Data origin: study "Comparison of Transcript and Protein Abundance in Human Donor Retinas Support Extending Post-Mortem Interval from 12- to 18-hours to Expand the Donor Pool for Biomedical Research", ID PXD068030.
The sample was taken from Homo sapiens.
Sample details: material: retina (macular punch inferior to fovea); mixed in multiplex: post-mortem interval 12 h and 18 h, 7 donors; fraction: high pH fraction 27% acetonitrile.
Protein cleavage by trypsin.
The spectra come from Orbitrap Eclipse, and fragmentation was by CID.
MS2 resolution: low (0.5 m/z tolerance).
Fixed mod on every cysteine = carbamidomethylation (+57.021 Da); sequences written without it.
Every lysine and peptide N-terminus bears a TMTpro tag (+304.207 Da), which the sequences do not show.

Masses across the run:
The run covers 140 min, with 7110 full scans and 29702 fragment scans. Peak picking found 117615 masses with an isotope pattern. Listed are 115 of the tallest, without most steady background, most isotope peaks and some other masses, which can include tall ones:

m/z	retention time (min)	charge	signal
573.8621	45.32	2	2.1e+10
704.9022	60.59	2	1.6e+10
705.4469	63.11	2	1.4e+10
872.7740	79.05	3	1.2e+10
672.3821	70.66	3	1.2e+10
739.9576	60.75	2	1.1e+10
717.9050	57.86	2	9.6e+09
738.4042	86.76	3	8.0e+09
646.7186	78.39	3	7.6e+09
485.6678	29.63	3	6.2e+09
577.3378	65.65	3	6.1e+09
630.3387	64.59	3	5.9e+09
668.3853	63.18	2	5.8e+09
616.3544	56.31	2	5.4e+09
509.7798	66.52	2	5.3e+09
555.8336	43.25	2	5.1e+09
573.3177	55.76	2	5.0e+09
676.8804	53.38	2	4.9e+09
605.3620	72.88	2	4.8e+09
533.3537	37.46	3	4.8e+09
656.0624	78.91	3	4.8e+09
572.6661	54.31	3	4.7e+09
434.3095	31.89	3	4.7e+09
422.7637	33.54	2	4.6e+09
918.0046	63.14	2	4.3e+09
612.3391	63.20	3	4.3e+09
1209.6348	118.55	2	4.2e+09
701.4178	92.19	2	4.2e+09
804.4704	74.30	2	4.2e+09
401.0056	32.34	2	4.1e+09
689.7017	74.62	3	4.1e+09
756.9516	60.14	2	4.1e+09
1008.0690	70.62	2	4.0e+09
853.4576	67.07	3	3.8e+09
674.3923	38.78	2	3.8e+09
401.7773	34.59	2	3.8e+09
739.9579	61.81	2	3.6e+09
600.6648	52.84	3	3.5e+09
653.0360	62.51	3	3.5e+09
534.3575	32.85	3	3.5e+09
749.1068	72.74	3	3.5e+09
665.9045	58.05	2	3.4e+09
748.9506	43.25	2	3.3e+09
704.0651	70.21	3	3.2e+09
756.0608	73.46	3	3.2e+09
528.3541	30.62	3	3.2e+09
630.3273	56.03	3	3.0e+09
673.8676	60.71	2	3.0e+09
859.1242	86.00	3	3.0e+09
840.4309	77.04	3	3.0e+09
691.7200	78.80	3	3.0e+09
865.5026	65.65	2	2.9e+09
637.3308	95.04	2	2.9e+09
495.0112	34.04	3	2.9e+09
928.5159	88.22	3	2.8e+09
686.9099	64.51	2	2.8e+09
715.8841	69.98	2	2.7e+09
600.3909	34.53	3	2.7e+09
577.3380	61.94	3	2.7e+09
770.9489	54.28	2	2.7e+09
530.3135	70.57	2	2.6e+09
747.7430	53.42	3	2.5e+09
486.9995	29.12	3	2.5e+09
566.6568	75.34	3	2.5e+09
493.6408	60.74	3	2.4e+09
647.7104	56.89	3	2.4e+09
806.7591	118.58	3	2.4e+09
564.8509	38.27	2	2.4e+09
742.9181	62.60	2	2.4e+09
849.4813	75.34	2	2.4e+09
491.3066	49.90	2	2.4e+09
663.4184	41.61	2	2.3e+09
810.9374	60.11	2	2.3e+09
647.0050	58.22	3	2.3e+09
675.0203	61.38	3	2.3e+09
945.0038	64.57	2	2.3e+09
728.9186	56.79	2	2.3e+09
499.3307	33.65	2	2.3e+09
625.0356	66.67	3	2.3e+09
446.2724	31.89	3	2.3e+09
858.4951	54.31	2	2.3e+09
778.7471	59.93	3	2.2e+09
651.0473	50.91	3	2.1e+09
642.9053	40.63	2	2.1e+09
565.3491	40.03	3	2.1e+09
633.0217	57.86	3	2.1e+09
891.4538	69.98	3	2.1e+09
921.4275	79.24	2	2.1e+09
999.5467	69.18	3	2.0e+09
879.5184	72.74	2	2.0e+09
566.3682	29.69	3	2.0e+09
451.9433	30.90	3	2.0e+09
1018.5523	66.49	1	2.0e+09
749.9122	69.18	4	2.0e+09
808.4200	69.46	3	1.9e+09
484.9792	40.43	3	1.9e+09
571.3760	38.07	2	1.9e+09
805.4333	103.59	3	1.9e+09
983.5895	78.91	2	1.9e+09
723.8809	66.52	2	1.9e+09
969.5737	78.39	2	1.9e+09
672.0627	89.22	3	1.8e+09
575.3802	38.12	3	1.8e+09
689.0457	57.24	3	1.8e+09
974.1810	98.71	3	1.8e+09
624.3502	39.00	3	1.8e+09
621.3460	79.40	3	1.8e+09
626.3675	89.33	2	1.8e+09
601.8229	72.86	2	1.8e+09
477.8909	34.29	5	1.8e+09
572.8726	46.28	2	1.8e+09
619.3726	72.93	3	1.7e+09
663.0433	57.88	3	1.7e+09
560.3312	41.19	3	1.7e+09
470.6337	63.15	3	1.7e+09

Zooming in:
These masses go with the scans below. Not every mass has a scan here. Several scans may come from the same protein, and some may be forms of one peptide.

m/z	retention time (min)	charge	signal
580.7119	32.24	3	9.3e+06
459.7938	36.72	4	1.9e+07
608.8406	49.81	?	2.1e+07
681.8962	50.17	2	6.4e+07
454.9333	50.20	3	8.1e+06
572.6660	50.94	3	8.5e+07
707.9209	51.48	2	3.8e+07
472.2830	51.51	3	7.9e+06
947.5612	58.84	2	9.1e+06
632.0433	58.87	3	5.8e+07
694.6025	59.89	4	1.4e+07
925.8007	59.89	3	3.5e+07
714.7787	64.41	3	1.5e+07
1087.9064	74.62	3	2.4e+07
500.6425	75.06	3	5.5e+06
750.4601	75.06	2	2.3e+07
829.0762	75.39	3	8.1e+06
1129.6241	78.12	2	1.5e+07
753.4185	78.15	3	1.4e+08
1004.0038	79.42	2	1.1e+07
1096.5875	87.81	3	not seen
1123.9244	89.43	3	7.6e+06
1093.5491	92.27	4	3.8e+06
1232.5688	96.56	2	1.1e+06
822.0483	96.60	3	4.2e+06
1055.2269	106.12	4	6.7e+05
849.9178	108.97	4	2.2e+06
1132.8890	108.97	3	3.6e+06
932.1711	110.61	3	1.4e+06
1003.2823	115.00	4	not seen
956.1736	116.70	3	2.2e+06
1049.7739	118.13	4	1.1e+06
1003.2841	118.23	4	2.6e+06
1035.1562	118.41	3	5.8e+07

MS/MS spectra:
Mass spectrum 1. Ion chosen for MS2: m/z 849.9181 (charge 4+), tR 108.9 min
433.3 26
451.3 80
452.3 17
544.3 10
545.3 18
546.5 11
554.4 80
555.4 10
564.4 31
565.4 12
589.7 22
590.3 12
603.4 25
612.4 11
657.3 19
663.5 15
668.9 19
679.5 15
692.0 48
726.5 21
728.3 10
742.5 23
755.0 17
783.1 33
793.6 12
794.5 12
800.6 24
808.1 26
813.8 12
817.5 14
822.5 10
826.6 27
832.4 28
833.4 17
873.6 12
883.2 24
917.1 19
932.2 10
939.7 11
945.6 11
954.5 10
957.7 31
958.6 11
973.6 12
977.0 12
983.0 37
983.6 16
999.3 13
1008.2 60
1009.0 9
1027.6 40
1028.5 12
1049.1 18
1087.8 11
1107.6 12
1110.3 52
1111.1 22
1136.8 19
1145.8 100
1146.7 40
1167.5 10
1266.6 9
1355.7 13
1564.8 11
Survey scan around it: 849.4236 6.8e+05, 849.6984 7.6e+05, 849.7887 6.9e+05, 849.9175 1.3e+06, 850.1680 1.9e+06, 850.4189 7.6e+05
Assignment: GDQDATMSILDISMMTGFAPDTDDLK (almost certain)
Peak identities:
m/z 1145.8: b19(2+)
m/z 554.4: y7(2+)
m/z 451.3: y1
m/z 1008.2: b16(2+)
m/z 1110.3: b18(2+)
m/z 692.0: y10(2+)
m/z 1027.6: b17-H2O(2+)
m/z 783.1: b12(2+)
m/z 564.4: y2
m/z 957.7: b15(2+)
m/z 826.6: b13(2+)
m/z 808.1: y12(2+)
m/z 433.3: y1-H2O
m/z 883.2: b14-H2O(2+)
m/z 742.5: y11(2+)
m/z 1136.8: b19-H2O(2+)
m/z 917.1: y14(2+)
m/z 452.3: y1 M+1
m/z 679.5: y3
m/z 663.5: y9(2+)
m/z 817.5: b13-H2O(2+)
m/z 565.4: y2 M+1
m/z 1107.6: y7
m/z 794.5: y4
m/z 973.6: y15(2+)
m/z 873.6: y13(2+)
m/z 1087.8: y17(2+)
m/z 1564.8: b12

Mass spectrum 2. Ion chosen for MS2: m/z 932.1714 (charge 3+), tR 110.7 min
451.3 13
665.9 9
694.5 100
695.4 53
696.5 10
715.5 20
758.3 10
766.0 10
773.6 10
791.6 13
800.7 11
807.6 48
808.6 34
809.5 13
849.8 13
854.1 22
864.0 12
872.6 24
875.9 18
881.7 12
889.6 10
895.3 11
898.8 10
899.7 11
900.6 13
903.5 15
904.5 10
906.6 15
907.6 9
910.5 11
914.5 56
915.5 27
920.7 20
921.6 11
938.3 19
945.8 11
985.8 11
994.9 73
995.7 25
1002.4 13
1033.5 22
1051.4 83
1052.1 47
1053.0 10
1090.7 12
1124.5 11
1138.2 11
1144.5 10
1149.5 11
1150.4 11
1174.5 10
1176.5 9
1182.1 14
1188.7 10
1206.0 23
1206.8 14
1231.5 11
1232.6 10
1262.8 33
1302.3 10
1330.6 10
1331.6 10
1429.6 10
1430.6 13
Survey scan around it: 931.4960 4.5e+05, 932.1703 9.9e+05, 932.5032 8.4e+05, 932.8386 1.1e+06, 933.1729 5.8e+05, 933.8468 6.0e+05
Assignment: none found

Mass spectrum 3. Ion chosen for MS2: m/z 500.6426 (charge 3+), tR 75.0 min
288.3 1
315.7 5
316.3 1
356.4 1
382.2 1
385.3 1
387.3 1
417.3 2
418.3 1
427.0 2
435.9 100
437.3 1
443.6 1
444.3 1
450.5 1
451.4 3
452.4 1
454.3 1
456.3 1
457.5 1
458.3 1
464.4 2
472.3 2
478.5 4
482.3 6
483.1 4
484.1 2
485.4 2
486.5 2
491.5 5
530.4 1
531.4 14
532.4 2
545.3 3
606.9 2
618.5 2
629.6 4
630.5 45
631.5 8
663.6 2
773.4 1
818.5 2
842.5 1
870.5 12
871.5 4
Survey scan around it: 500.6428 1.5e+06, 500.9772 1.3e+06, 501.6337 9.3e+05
Assignment: LLVPDIQEIR (almost certain)
Peak identities:
m/z 435.9: y7(2+)
m/z 630.5: b3
m/z 531.4: b2
m/z 870.5: y7
m/z 631.5: b3 M+1
m/z 478.5: b6(2+)
m/z 871.5: y7 M+1
m/z 545.3: y4
m/z 427.0: y7-H2O(2+)
m/z 532.4: b2 M+1
m/z 485.4: y8(2+)
m/z 663.6: b9(2+)

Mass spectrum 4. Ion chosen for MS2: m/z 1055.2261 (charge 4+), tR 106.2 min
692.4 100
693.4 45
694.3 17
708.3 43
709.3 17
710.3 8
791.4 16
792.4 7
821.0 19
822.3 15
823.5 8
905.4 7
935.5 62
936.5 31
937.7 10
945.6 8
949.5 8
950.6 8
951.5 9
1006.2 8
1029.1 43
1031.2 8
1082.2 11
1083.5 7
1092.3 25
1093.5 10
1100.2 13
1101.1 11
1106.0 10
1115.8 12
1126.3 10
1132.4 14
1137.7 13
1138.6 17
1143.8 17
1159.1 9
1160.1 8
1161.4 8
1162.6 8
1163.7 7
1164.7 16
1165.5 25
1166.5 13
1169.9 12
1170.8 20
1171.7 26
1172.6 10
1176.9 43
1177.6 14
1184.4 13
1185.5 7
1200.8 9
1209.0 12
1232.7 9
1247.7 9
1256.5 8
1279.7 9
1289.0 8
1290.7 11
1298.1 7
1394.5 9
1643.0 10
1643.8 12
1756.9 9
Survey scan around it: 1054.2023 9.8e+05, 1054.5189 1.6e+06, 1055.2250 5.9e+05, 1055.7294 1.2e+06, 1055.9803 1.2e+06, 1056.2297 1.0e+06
Assignment: no reliable match

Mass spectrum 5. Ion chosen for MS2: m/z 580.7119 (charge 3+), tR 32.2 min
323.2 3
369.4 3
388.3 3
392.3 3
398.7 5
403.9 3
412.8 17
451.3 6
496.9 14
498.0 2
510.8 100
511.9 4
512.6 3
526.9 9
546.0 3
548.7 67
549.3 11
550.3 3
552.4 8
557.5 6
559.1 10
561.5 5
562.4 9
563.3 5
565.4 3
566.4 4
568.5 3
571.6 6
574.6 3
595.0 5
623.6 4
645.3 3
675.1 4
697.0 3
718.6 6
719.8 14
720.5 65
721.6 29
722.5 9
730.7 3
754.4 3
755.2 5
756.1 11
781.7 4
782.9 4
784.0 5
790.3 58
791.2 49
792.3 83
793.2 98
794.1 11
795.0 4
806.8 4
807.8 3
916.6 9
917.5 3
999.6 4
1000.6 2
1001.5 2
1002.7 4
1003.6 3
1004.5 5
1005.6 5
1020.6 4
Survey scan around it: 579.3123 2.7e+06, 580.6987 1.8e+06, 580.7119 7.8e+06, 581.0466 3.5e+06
Assignment: SKPVPATK (almost certain)
Peak identities:
m/z 510.8: b4(2+)
m/z 720.5: y4
m/z 721.6: y4 M+1
m/z 412.8: b2(2+)
m/z 916.6: y6
m/z 552.4: y2
m/z 451.3: y1
m/z 595.0: b6(2+)
m/z 1020.6: b4
m/z 675.1: y7(2+)
m/z 917.5: y6 M+1
m/z 392.3: b1

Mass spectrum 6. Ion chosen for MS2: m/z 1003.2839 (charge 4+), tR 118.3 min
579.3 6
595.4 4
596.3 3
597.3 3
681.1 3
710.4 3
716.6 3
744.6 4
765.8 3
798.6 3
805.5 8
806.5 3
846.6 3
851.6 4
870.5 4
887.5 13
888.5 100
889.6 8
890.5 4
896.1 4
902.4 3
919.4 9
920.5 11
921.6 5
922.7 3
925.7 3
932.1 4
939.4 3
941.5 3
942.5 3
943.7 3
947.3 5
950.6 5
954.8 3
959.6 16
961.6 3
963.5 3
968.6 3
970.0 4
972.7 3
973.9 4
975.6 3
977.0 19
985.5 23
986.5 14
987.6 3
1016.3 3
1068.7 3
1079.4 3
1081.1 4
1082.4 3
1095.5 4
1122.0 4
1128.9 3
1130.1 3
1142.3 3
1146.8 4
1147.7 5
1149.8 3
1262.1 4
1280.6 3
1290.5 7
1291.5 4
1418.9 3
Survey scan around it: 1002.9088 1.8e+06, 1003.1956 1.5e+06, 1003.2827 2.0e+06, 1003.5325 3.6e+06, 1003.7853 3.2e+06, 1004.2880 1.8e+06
Assignment: VIAGVTESLGEAGTEAQIEVTSEWAGSLDPISGK (highly likely)
Peak identities:
m/z 959.6: b17(2+)
m/z 920.5: y6
m/z 805.5: y5
m/z 921.6: y6 M+1
m/z 744.6: b5
m/z 595.4: y3
m/z 806.5: y5 M+1
m/z 1418.9: y25(2+)

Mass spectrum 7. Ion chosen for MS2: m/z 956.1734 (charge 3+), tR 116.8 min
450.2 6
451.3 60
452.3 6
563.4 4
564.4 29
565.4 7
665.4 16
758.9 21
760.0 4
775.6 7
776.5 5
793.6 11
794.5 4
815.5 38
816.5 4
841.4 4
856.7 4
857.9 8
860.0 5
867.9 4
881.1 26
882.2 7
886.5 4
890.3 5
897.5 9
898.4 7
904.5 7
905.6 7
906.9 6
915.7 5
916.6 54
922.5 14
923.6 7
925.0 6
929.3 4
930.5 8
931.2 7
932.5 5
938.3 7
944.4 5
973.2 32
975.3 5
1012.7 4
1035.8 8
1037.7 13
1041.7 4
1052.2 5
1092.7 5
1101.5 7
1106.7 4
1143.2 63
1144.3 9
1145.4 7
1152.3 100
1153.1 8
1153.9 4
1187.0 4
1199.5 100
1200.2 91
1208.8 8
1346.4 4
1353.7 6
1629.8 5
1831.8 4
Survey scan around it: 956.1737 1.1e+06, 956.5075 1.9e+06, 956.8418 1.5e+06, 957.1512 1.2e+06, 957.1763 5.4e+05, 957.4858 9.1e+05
Assignment: VQLSN[+0.9840]DFDEYIMAIEQTIK (more likely than not) or VQ[+0.9840]LSNDFDEYIMAIEQTIK (less likely)
The site of the modification is ambiguous.
Peak identities, assuming the first:
m/z 1199.5: b18-H2O(2+)
m/z 1152.3: b17(2+)
m/z 1143.2: b17-H2O(2+)
m/z 451.3: y1
m/z 916.6: b13(2+)
m/z 815.5: b11(2+)
m/z 973.2: b14(2+)
m/z 564.4: y2
m/z 881.1: b12(2+)
m/z 758.9: b10(2+)
m/z 665.4: y3
m/z 922.5: y5
m/z 1037.7: b15(2+)
m/z 793.6: y4
m/z 1208.8: b18(2+)
m/z 1035.8: y6
m/z 1101.5: b16(2+)
m/z 775.6: y4-H2O
m/z 904.5: y5-H2O
m/z 565.4: y2 M+1
m/z 923.6: y5 M+1
m/z 1353.7: b9
m/z 452.3: y1 M+1
m/z 1629.8: b11
m/z 1106.7: y7
m/z 1831.8: b13
m/z 794.5: y4 M+1

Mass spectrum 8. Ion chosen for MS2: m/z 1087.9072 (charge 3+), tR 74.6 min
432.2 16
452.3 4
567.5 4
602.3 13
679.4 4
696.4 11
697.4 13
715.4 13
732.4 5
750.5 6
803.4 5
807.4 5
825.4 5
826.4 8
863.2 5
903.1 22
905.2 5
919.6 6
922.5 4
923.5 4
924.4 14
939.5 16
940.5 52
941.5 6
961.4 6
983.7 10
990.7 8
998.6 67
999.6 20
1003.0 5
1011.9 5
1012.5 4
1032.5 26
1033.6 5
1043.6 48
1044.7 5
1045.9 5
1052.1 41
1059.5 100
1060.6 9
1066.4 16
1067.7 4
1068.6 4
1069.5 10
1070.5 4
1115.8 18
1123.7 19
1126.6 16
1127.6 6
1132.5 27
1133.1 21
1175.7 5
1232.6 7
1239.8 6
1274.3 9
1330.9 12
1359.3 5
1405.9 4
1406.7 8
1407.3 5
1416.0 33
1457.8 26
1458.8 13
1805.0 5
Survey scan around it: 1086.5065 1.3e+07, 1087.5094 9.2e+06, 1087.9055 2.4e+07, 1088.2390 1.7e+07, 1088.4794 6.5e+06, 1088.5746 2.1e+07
Assignment: GPSGEAGTAGPP[+15.9949]GTP[+15.9949]GPQGLLGAP[+15.9949]GILGLP[+15.9949]GSR (less likely)
Peak identities:
m/z 1059.5: b21-H2O(2+)
m/z 998.6: y10
m/z 1416.0: b29(2+)
m/z 1132.5: b23(2+)
m/z 1457.8: b14
m/z 1032.5: b9
m/z 903.1: y19(2+)
m/z 999.6: y10 M+1
m/z 1123.7: b23-H2O(2+)
m/z 1115.8: y24(2+)
m/z 432.2: y4
m/z 1126.6: y12
m/z 697.4: y7-H2O
m/z 602.3: y6
m/z 715.4: y7
m/z 1458.8: b14 M+1
m/z 1330.9: b27(2+)
m/z 1069.5: y11
m/z 1274.3: b26(2+)
m/z 1406.7: b29-H2O(2+)
m/z 961.4: b8
m/z 1239.8: y13
m/z 1127.6: y12 M+1
m/z 803.4: b6
m/z 1805.0: y19
m/z 732.4: b5
m/z 863.2: b17(2+)
m/z 1033.6: b9 M+1
m/z 1003.0: b20-H2O(2+)
m/z 1068.6: b21(2+)
m/z 1070.5: y11 M+1

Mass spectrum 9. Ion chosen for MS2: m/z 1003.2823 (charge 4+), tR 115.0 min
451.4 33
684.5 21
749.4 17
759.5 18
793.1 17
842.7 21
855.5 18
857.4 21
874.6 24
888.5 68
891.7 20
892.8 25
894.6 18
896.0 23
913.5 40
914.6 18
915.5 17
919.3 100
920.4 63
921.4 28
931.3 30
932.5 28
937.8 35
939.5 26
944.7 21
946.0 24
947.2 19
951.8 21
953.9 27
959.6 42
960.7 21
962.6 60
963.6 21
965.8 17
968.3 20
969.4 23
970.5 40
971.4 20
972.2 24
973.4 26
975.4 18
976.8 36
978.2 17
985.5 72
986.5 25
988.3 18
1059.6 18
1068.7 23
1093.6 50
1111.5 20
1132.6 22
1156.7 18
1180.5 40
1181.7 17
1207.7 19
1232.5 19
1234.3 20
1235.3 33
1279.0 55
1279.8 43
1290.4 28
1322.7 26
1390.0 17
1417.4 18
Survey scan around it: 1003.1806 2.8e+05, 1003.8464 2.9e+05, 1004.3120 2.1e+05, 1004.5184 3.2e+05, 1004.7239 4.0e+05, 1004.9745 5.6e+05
Assignment: VIAGVTESLGEAGTEAQIEVTSEWAGSLDPISGK (about even)
Peak identities:
m/z 959.6: b17(2+)
m/z 1180.5: b21(2+)
m/z 451.4: y1
m/z 1290.4: y22(2+)
m/z 1111.5: y18(2+)
m/z 1417.4: b25(2+)
m/z 1156.7: b9-H2O

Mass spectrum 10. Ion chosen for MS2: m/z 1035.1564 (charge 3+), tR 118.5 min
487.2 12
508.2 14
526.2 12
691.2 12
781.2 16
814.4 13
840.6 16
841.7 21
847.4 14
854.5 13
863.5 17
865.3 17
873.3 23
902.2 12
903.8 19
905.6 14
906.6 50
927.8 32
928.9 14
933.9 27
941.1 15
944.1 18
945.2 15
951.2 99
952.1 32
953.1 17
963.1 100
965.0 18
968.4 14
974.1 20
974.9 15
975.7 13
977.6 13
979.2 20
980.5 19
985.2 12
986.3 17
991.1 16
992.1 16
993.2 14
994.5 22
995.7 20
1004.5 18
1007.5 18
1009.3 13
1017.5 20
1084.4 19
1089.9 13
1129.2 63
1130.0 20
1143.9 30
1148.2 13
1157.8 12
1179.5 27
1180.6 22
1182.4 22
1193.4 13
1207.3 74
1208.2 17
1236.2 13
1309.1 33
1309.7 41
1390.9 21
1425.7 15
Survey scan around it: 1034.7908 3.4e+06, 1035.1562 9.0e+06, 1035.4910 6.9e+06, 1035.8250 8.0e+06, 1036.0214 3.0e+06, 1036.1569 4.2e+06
Assignment: MTEAQEDGQSTSELIGQFGVGFYSAF (about even)
Peak identities:
m/z 963.1: b15(2+)
m/z 1207.3: b20(2+)
m/z 1129.2: b18(2+)
m/z 906.6: b14(2+)
m/z 1309.1: b22(2+)
m/z 1179.5: y11
m/z 994.5: y9 or b6
m/z 1180.6: y11 M+1
m/z 1390.9: b23(2+)
m/z 865.3: b5
m/z 847.4: y8
m/z 691.2: y6
m/z 487.2: y4
m/z 1157.8: b19(2+)

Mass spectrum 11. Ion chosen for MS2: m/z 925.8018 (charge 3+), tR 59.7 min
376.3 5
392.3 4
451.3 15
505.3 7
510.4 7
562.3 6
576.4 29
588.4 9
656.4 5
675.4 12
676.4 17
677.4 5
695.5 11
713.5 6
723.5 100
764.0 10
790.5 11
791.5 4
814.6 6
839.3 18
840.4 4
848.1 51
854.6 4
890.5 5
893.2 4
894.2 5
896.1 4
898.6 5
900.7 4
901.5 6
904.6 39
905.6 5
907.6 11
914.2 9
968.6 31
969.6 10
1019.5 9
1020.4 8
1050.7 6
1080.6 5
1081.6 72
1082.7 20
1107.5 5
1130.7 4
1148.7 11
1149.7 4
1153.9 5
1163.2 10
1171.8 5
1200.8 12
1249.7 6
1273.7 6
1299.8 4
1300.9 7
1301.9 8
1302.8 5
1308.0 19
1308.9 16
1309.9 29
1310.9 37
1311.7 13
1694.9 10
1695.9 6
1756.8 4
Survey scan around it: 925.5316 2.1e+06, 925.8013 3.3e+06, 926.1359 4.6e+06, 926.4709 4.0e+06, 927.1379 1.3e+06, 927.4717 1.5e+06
Assignment: AWNYELPATNYETQDSHK (almost certain)
Peak identities:
m/z 1081.6: b6
m/z 848.1: y12(2+)
m/z 904.6: y13(2+)
m/z 968.6: b5
m/z 1082.7: b6 M+1
m/z 676.4: b3
m/z 451.3: y1
m/z 1311.7: y8
m/z 1200.8: y17(2+)
m/z 675.4: y3
m/z 1148.7: y7
m/z 790.5: y4
m/z 1163.2: b17(2+)
m/z 1694.9: y12
m/z 764.0: y10(2+)
m/z 969.6: b5 M+1
m/z 1019.5: y6
m/z 588.4: y2
m/z 510.4: y6(2+)
m/z 814.6: b11(2+)
m/z 713.5: y9(2+)
m/z 1249.7: b8
m/z 901.5: y5-NH3
m/z 1695.9: y12 M+1
m/z 562.3: b2
m/z 1050.7: y15(2+)
m/z 1107.5: y16(2+)
m/z 656.4: y8(2+)
m/z 677.4: b3 M+1
m/z 376.3: b1
m/z 1756.8: b12
m/z 1130.7: y7-H2O
m/z 791.5: y4 M+1
m/z 1149.7: y7 M+1

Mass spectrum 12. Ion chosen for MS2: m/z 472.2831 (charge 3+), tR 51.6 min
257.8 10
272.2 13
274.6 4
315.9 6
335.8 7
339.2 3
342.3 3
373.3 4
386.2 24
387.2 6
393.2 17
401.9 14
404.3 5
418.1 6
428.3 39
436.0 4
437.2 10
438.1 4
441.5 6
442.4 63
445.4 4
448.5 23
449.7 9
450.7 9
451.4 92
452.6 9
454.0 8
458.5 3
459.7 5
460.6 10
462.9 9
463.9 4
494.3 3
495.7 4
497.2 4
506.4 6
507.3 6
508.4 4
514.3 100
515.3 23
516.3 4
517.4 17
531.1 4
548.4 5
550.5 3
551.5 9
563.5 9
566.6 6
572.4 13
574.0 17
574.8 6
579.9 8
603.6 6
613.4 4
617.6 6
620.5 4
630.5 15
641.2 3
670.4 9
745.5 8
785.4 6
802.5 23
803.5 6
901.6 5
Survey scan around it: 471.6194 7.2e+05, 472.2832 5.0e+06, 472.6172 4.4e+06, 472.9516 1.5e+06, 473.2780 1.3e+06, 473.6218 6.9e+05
Assignment: VLLDGVQNPR (almost certain)
Peak identities:
m/z 514.3: y4
m/z 451.4: b6(2+)
m/z 442.4: b6-H2O(2+)
m/z 386.2: y3
m/z 802.5: b5
m/z 517.4: b2
m/z 393.2: y7(2+)
m/z 630.5: b3
m/z 401.9: b5(2+)
m/z 572.4: b8(2+)
m/z 272.2: y2
m/z 257.8: y4(2+)
m/z 670.4: y6
m/z 563.5: b8-H2O(2+)
m/z 745.5: b4
m/z 335.8: y6(2+)
m/z 387.2: y3 M+1
m/z 803.5: b5 M+1
m/z 785.4: y7
m/z 404.3: b1
m/z 901.6: b6
m/z 613.4: y5

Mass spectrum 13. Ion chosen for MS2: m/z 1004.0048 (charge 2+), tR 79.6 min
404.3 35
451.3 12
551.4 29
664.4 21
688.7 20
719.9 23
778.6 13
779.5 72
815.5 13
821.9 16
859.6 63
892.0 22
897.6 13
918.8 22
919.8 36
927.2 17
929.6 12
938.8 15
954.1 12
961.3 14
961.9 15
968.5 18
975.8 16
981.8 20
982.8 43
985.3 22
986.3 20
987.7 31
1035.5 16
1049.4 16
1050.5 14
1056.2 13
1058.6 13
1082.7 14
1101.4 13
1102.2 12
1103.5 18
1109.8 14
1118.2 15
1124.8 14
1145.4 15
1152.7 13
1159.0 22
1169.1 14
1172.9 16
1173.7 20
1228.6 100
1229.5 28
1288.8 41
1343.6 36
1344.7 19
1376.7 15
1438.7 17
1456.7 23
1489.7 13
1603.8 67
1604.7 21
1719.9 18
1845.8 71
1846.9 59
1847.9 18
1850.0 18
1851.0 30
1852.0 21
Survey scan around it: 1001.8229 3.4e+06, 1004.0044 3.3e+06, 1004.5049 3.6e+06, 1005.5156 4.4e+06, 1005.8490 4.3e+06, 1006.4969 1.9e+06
Assignment: VFLDCCNYITELR (almost certain)
Peak identities:
m/z 1228.6: y9
m/z 779.5: b4
m/z 1603.8: y12
m/z 1343.6: y10
m/z 404.3: b1
m/z 551.4: b2
m/z 1229.5: y9 M+1
m/z 719.9: y11-H2O(2+)
m/z 1456.7: y11
m/z 1604.7: y12 M+1
m/z 664.4: b3
m/z 1344.7: y10 M+1
m/z 1719.9: b11
m/z 1438.7: y11-H2O
m/z 1376.7: b8
m/z 1489.7: b9

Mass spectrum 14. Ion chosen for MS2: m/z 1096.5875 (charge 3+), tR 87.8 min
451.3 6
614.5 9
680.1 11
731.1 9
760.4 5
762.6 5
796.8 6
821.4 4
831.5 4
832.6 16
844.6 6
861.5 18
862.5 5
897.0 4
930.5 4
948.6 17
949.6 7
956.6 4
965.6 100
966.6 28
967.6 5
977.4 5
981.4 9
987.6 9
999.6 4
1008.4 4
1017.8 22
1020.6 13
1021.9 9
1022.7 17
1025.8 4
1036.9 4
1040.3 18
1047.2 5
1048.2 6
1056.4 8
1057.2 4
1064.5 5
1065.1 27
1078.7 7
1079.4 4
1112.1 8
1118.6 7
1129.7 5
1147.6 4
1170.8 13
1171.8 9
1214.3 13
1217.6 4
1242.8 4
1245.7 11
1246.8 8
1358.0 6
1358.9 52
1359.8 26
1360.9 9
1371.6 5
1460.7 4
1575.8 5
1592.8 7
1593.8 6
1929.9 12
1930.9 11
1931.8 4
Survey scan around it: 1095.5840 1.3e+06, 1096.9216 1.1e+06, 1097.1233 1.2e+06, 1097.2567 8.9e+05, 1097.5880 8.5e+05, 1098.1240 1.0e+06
Assignment: LVSSAVSPSIIPQEDPSQQFLQQSLER (highly likely)
Peak identities:
m/z 965.6: y16(2+)
m/z 1358.9: b11
m/z 1359.8: b11 M+1
m/z 861.5: b6
m/z 948.6: b7
m/z 1170.8: y20(2+)
m/z 1020.6: y8
m/z 1214.3: y21(2+)
m/z 1929.9: y16
m/z 680.1: b11(2+)
m/z 1930.9: y16 M+1
m/z 1245.7: b10
m/z 1021.9: y17(2+)
m/z 731.1: y12(2+)
m/z 1246.8: b10 M+1
m/z 949.6: b7 M+1
m/z 1078.7: y18(2+)
m/z 862.5: b6 M+1
m/z 762.6: b5
m/z 760.4: y6
m/z 1575.8: y13
m/z 1460.7: y12
m/z 930.5: b7-H2O
m/z 956.6: y16-H2O(2+)

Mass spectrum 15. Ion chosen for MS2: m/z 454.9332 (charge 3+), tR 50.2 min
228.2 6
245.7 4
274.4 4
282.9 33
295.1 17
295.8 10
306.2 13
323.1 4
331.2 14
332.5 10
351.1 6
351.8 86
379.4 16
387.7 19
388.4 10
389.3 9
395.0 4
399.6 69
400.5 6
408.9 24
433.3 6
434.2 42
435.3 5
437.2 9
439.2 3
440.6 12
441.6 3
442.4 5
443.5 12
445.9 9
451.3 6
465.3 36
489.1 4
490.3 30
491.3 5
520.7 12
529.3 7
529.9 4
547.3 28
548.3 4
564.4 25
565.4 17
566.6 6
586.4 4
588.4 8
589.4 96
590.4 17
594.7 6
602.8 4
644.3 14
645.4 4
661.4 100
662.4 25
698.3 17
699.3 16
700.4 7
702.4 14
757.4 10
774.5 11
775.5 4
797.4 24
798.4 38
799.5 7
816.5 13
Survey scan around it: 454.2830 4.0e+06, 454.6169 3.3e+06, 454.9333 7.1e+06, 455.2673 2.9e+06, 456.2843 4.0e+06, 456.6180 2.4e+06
Assignment: GQVLNIQMR (almost certain)
Peak identities:
m/z 661.4: y5
m/z 589.4: b3
m/z 351.8: b4(2+)
m/z 434.2: y3
m/z 798.4: b5-H2O
m/z 465.3: b6(2+)
m/z 490.3: b2
m/z 547.3: y4
m/z 662.4: y5 M+1
m/z 408.9: b5(2+)
m/z 387.7: y6(2+)
m/z 590.4: b3 M+1
m/z 644.3: y5-NH3
m/z 331.2: y5(2+)
m/z 702.4: b4
m/z 816.5: b5
m/z 306.2: y2
m/z 774.5: y6
m/z 757.4: y6-NH3
m/z 437.2: y7(2+)
m/z 435.3: y3 M+1
m/z 491.3: b2 M+1
m/z 775.5: y6 M+1
m/z 645.4: y5-NH3 M+1
m/z 548.3: y4 M+1
m/z 274.4: y4(2+)

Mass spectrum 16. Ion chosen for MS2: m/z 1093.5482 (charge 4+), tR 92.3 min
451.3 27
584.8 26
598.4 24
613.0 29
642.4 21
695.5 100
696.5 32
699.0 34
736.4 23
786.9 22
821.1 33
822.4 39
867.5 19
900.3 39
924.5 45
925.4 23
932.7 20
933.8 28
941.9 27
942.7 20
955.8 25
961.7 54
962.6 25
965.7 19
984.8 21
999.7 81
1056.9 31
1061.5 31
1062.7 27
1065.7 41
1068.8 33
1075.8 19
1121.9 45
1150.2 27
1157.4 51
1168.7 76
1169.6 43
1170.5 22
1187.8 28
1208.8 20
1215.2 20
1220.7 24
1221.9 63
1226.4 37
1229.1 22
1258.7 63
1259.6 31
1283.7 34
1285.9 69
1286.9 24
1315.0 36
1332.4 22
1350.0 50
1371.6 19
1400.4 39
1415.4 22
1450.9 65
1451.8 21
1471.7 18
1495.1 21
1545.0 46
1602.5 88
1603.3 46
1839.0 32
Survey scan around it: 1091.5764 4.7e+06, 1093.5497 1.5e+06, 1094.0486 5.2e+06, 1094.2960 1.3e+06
Assignment: GADPFKGDPFQNDPFAEQQTTSTDPFGGDPFK (almost certain)
Peak identities:
m/z 695.5: y3
m/z 1602.5: b24(2+)
m/z 999.7: b13(2+)
m/z 1168.7: y8
m/z 1285.9: b18(2+)
m/z 1450.9: b21(2+)
m/z 1221.9: b17(2+)
m/z 1157.4: b16(2+)
m/z 1350.0: b19(2+)
m/z 1545.0: b23(2+)
m/z 1121.9: b15(2+)
m/z 924.5: y6
m/z 1169.6: y8 M+1
m/z 1065.7: y17(2+)
m/z 1400.4: b20(2+)
m/z 1283.7: y9
m/z 699.0: b8(2+)
m/z 821.1: b10(2+)
m/z 1839.0: b29(2+)
m/z 696.5: y3 M+1
m/z 613.0: b6(2+)
m/z 1187.8: y19(2+)
m/z 451.3: y1
m/z 941.9: b12(2+)
m/z 584.8: y8(2+)
m/z 598.4: y2
m/z 736.4: y11(2+)
m/z 925.4: y6 M+1
m/z 786.9: y12(2+)
m/z 642.4: y9(2+)
m/z 867.5: y5
m/z 965.7: y15(2+)
m/z 1471.7: y11

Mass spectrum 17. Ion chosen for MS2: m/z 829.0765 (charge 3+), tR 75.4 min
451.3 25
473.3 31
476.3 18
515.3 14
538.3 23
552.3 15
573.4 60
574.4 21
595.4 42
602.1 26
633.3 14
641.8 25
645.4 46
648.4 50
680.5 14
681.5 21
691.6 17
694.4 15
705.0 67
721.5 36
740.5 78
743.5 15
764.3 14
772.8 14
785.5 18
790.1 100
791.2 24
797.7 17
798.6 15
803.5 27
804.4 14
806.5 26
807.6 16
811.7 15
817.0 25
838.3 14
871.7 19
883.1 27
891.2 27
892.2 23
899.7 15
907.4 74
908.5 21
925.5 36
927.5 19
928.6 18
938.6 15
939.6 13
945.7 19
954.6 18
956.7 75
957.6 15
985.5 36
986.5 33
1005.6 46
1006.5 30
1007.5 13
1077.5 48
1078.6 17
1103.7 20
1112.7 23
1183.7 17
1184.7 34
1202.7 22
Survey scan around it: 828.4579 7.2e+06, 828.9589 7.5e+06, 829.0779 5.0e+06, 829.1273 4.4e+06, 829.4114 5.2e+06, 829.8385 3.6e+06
Assignment: QLVSCSSDGGIAVWNMDVSR (highly likely)
Peak identities:
m/z 790.1: b13(2+)
m/z 740.5: b12(2+)
m/z 907.4: y7
m/z 705.0: b11(2+)
m/z 648.4: b10(2+)
m/z 1077.5: y9
m/z 645.4: b3
m/z 1005.6: b16(2+)
m/z 721.5: y6
m/z 1006.5: y8
m/z 883.1: b14(2+)
m/z 1112.7: b18(2+)
m/z 908.5: y7 M+1
m/z 1103.7: b18-H2O(2+)
m/z 476.3: y4
m/z 1078.6: y9 M+1
m/z 797.7: y15(2+)
m/z 1007.5: y8 M+1

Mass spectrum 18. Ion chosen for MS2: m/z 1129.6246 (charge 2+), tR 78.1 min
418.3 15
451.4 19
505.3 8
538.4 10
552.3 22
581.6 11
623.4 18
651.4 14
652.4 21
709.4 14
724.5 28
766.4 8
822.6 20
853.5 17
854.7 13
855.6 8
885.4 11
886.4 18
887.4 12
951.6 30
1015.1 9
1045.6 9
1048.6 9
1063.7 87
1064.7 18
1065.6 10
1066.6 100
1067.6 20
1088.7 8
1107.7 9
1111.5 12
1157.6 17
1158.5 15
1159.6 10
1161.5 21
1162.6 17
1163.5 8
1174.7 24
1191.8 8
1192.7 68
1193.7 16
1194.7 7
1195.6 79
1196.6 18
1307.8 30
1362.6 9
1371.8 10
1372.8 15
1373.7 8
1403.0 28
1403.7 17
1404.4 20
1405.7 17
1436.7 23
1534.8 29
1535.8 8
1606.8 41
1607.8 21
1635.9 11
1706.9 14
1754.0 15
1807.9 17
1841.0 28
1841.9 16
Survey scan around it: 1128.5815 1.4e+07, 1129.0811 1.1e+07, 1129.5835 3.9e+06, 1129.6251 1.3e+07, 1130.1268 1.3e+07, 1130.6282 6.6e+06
Assignment: LSFGLEDEPLETATK (almost certain)
Peak identities:
m/z 1066.6: b7
m/z 1063.7: y7
m/z 1195.6: b8
m/z 1192.7: y8
m/z 1606.8: y12
m/z 1307.8: y9
m/z 951.6: b6
m/z 1534.8: b11
m/z 1841.0: y14
m/z 724.5: y4
m/z 1174.7: y8-H2O
m/z 1436.7: y10
m/z 552.3: y2
m/z 1607.8: y12 M+1
m/z 652.4: b3
m/z 822.6: b5
m/z 1067.6: b7 M+1
m/z 451.4: y1
m/z 623.4: y3
m/z 1196.6: b8 M+1
m/z 1064.7: y7 M+1
m/z 1807.9: b14
m/z 853.5: y5
m/z 1405.7: b10
m/z 1841.9: y14 M+1
m/z 1193.7: y8 M+1
m/z 418.3: b1
m/z 1754.0: y13
m/z 709.4: b4
m/z 1706.9: b13
m/z 1635.9: b12
m/z 1045.6: y7-H2O
m/z 1048.6: b7-H2O
m/z 505.3: b2
m/z 1535.8: b11 M+1

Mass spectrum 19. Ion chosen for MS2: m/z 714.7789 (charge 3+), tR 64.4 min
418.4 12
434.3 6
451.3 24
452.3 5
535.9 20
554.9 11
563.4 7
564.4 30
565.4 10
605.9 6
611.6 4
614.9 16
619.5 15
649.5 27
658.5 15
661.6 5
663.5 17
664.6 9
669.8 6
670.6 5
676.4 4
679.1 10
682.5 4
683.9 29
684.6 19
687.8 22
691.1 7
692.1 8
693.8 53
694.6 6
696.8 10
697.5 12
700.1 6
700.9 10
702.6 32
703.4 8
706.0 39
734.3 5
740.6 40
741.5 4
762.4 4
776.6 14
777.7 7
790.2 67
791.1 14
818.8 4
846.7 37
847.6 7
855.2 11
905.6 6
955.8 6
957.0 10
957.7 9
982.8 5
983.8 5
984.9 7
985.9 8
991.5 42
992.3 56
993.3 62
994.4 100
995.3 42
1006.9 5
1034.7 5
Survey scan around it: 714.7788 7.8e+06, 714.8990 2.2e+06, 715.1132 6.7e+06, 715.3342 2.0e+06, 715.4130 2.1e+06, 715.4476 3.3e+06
Assignment: EELKEELVLK (almost certain)
Peak identities:
m/z 790.2: b8(2+)
m/z 740.6: b7(2+)
m/z 846.7: b9(2+)
m/z 564.4: y2
m/z 683.9: b6(2+)
m/z 451.3: y1
m/z 663.5: y3
m/z 619.5: b5(2+)
m/z 776.6: y4
m/z 554.9: b4(2+)
m/z 855.2: y9(2+)
m/z 565.4: y2 M+1
m/z 664.6: y3 M+1
m/z 563.4: b2
m/z 777.7: y4 M+1
m/z 434.3: b1
m/z 905.6: y5
m/z 452.3: y1 M+1
m/z 1034.7: y6
m/z 676.4: b3

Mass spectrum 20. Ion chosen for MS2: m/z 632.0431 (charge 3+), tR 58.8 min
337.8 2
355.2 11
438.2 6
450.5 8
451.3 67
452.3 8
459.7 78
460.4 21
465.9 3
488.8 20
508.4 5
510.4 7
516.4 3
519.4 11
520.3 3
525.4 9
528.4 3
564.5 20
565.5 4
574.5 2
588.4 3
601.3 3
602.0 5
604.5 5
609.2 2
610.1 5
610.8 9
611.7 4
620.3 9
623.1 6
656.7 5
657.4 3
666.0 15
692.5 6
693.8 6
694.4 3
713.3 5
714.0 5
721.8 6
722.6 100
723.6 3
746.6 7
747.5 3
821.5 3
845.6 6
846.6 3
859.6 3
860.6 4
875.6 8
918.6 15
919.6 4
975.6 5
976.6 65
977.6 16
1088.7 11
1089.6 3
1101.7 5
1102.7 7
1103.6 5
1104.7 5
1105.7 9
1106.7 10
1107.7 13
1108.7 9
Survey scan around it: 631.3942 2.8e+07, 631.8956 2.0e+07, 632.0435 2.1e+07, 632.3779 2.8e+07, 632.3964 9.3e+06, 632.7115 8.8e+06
Assignment: TLLNETPEQIK (almost certain)
Peak identities:
m/z 722.6: b10(2+)
m/z 459.7: y5(2+)
m/z 451.3: y1
m/z 976.6: b6
m/z 564.5: y2
m/z 488.8: b6(2+)
m/z 977.6: b6 M+1
m/z 666.0: b9(2+)
m/z 918.6: y5
m/z 519.4: b2
m/z 875.6: b5
m/z 452.3: y1 M+1
m/z 510.4: y6(2+)
m/z 746.6: b4
m/z 692.5: y3
m/z 604.5: a3
m/z 602.0: b8(2+)
m/z 565.5: y2 M+1
m/z 919.6: y5 M+1
m/z 747.5: b4 M+1
m/z 821.5: y4
m/z 520.3: b2 M+1

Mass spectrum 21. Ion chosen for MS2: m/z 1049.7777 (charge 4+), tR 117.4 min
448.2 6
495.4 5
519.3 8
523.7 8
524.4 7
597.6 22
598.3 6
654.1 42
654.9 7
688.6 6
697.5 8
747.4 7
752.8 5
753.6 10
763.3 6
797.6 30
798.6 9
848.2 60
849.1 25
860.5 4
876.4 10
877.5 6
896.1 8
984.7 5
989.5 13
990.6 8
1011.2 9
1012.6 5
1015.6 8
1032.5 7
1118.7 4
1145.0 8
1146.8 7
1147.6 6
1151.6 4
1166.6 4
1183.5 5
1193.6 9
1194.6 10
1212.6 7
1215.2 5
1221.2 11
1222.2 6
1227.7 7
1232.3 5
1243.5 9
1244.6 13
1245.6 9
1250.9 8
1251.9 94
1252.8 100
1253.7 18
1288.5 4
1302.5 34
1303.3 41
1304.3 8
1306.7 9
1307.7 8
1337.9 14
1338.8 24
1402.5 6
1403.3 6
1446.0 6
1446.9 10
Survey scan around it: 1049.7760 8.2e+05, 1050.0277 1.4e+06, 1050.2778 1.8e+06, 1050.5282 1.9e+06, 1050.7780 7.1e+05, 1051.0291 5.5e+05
Assignment: VDDEILGFISEATPLGGIQAASTESCNQQLDLALCR (highly likely)
Peak identities:
m/z 1251.9: y23(2+)
m/z 848.2: b13(2+)
m/z 654.1: b9(2+)
m/z 1302.5: y24(2+)
m/z 797.6: b12(2+)
m/z 597.6: b8(2+)
m/z 1337.9: y25(2+)
m/z 989.5: b6
m/z 876.4: b5
m/z 1193.6: b8
m/z 1306.7: b9
m/z 519.3: y4 or b2
m/z 990.6: b6 M+1
m/z 1307.7: b9 M+1
m/z 747.4: y6
m/z 1212.6: y10-H2O
m/z 1146.8: y21(2+)
m/z 448.2: y3
m/z 877.5: b5 M+1
m/z 1402.5: y26(2+)
m/z 763.3: b4
m/z 1446.0: y27(2+)
m/z 860.5: y7

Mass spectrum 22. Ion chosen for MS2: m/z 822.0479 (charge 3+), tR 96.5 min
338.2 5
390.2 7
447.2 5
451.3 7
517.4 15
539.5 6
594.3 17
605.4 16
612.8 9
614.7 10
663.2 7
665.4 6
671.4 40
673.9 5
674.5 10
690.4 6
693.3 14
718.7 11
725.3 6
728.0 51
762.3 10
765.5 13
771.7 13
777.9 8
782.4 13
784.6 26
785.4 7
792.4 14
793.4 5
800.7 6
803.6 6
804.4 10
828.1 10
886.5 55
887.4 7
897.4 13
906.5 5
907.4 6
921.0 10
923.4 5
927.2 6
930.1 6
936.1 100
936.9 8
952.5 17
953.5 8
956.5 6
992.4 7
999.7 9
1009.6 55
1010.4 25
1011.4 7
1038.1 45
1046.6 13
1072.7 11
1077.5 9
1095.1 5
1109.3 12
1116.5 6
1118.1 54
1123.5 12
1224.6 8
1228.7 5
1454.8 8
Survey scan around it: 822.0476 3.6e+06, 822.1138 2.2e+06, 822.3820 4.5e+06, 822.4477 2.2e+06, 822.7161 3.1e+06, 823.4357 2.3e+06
Assignment: QCQDLGAFTESMVVFGCPN (highly likely)
Peak identities:
m/z 936.1: b14(2+)
m/z 886.5: b13(2+)
m/z 1009.6: b15(2+)
m/z 1118.1: b17(2+)
m/z 728.0: b10(2+)
m/z 1038.1: b16(2+)
m/z 594.3: y5
m/z 792.4: y7
m/z 693.3: y6
m/z 771.7: b11(2+)
m/z 1109.3: b17-H2O(2+)
m/z 828.1: b12-H2O(2+)
m/z 612.8: b8(2+)
m/z 1077.5: b7
m/z 1224.6: b8
m/z 1454.8: b10
m/z 390.2: y3
m/z 992.4: y9-H2O
m/z 906.5: y8-NH3
m/z 793.4: y7 M+1
m/z 923.4: y8
m/z 447.2: y4

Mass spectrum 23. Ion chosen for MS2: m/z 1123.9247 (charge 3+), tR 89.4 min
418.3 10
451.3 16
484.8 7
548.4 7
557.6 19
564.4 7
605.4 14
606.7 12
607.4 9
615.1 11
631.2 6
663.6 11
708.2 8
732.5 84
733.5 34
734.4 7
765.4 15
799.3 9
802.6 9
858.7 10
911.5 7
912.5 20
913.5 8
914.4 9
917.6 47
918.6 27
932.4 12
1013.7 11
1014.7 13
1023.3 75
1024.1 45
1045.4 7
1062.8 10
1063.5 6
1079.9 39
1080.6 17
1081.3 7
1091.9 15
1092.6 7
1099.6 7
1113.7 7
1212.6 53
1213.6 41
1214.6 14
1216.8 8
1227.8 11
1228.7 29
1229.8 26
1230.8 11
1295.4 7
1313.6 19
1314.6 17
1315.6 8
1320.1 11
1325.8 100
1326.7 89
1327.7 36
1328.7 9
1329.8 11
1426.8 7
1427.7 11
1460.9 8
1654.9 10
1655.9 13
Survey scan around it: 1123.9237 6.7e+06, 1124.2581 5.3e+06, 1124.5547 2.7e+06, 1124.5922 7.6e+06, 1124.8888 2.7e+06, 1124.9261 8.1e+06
Assignment: TEFTQGMILPTMN[+0.9840]GESVDPVGQPALK (more likely than not)
Peak identities:
m/z 1325.8: b9
m/z 1326.7: b9 M+1
m/z 732.5: y4
m/z 1023.3: y17(2+)
m/z 1212.6: b8
m/z 917.6: y6
m/z 1213.6: b8 M+1
m/z 1079.9: y18(2+)
m/z 733.5: y4 M+1
m/z 1228.7: y9
m/z 918.6: y6 M+1
m/z 1229.8: y9 M+1
m/z 557.6: y8(2+)
m/z 451.3: y1
m/z 765.4: b4-H2O
m/z 1320.1: b22(2+)
m/z 615.1: y9(2+)
m/z 858.7: y14(2+)
m/z 1654.9: b12
m/z 914.4: b14(2+)
m/z 1099.6: b7
m/z 484.8: b6(2+)
m/z 564.4: y2
m/z 911.5: b5
m/z 1113.7: y8

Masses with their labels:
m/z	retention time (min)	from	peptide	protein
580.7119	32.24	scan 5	SKPVPATK	KIF1A (or a close relative)
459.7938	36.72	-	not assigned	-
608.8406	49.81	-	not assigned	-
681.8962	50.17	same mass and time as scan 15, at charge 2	GQVLNIQMR	SSB
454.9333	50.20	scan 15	GQVLNIQMR	SSB
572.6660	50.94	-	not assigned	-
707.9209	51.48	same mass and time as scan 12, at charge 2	VLLDGVQNPR	C3
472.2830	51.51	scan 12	VLLDGVQNPR	C3
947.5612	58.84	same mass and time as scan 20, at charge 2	TLLNETPEQIK	PROM1
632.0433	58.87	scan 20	TLLNETPEQIK	PROM1
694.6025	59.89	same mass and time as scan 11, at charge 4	AWNYELPATNYETQDSHK	PROM1
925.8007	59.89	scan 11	AWNYELPATNYETQDSHK	PROM1
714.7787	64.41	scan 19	EELKEELVLK	MIA3
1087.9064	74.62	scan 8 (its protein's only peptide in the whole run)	GPSGEAGTAGPP[+15.9949]GTP[+15.9949]GPQGLLGAP[+15.9949]GILGLP[+15.9949]GSR (only a guess)	COL1A2, if the peptide is right (rests on one peptide)
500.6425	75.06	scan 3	LLVPDIQEIR	KIF1A
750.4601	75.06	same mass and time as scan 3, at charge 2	LLVPDIQEIR	KIF1A
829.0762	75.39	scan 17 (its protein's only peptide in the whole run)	QLVSCSSDGGIAVWNMDVSR	WDFY1 (rests on one peptide)
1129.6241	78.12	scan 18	LSFGLEDEPLETATK	ERLIN2
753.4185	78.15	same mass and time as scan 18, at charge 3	LSFGLEDEPLETATK	ERLIN2
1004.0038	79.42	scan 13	VFLDCCNYITELR	C3
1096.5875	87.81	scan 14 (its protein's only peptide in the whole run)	LVSSAVSPSIIPQEDPSQQFLQQSLER	INTS4 (rests on one peptide)
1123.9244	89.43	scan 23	TEFTQGMILPTMN[+0.9840]GESVDPVGQPALK (uncertain)	AHSA1, if the peptide is right
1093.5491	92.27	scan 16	GADPFKGDPFQNDPFAEQQTTSTDPFGGDPFK	EPS15L1
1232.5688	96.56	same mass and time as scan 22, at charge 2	QCQDLGAFTESMVVFGCPN	C3
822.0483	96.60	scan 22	QCQDLGAFTESMVVFGCPN	C3
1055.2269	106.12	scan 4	not assigned	-
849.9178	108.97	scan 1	GDQDATMSILDISMMTGFAPDTDDLK	C3
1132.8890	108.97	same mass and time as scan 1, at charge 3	GDQDATMSILDISMMTGFAPDTDDLK	C3
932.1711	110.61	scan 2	not assigned	-
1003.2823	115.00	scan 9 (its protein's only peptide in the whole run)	VIAGVTESLGEAGTEAQIEVTSEWAGSLDPISGK (uncertain)	PPP1R3F, if the peptide is right (rests on one peptide)
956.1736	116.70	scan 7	VQLSN[+0.9840]DFDEYIMAIEQTIK (site uncertain)	C3
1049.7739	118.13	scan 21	VDDEILGFISEATPLGGIQAASTESCNQQLDLALCR	TMPO
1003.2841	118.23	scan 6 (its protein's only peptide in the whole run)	VIAGVTESLGEAGTEAQIEVTSEWAGSLDPISGK	PPP1R3F (rests on one peptide)
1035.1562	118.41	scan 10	MTEAQEDGQSTSELIGQFGVGFYSAF (uncertain)	HSP90B1, if the peptide is right

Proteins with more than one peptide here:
- Scans 1, 7, 12, 13 and 22: 5 peptides of Complement C3 (C3, P01024). These scans cover residues 306-315, 723-735, 1394-1419, 1552-1570 and 1645-1663 of its 1663 residues.
- Scans 3 and 5: 2 peptides of Kinesin-like protein KIF1A (KIF1A, Q12756). These scans cover residues 1110-1117 and 1562-1571 of its 1690 residues. 1 of the peptides could also come from a close relative.
- Scans 11 and 20: 2 peptides of Prominin-1 (PROM1, O43490). These scans cover residues 31-48 and 203-213 of its 865 residues.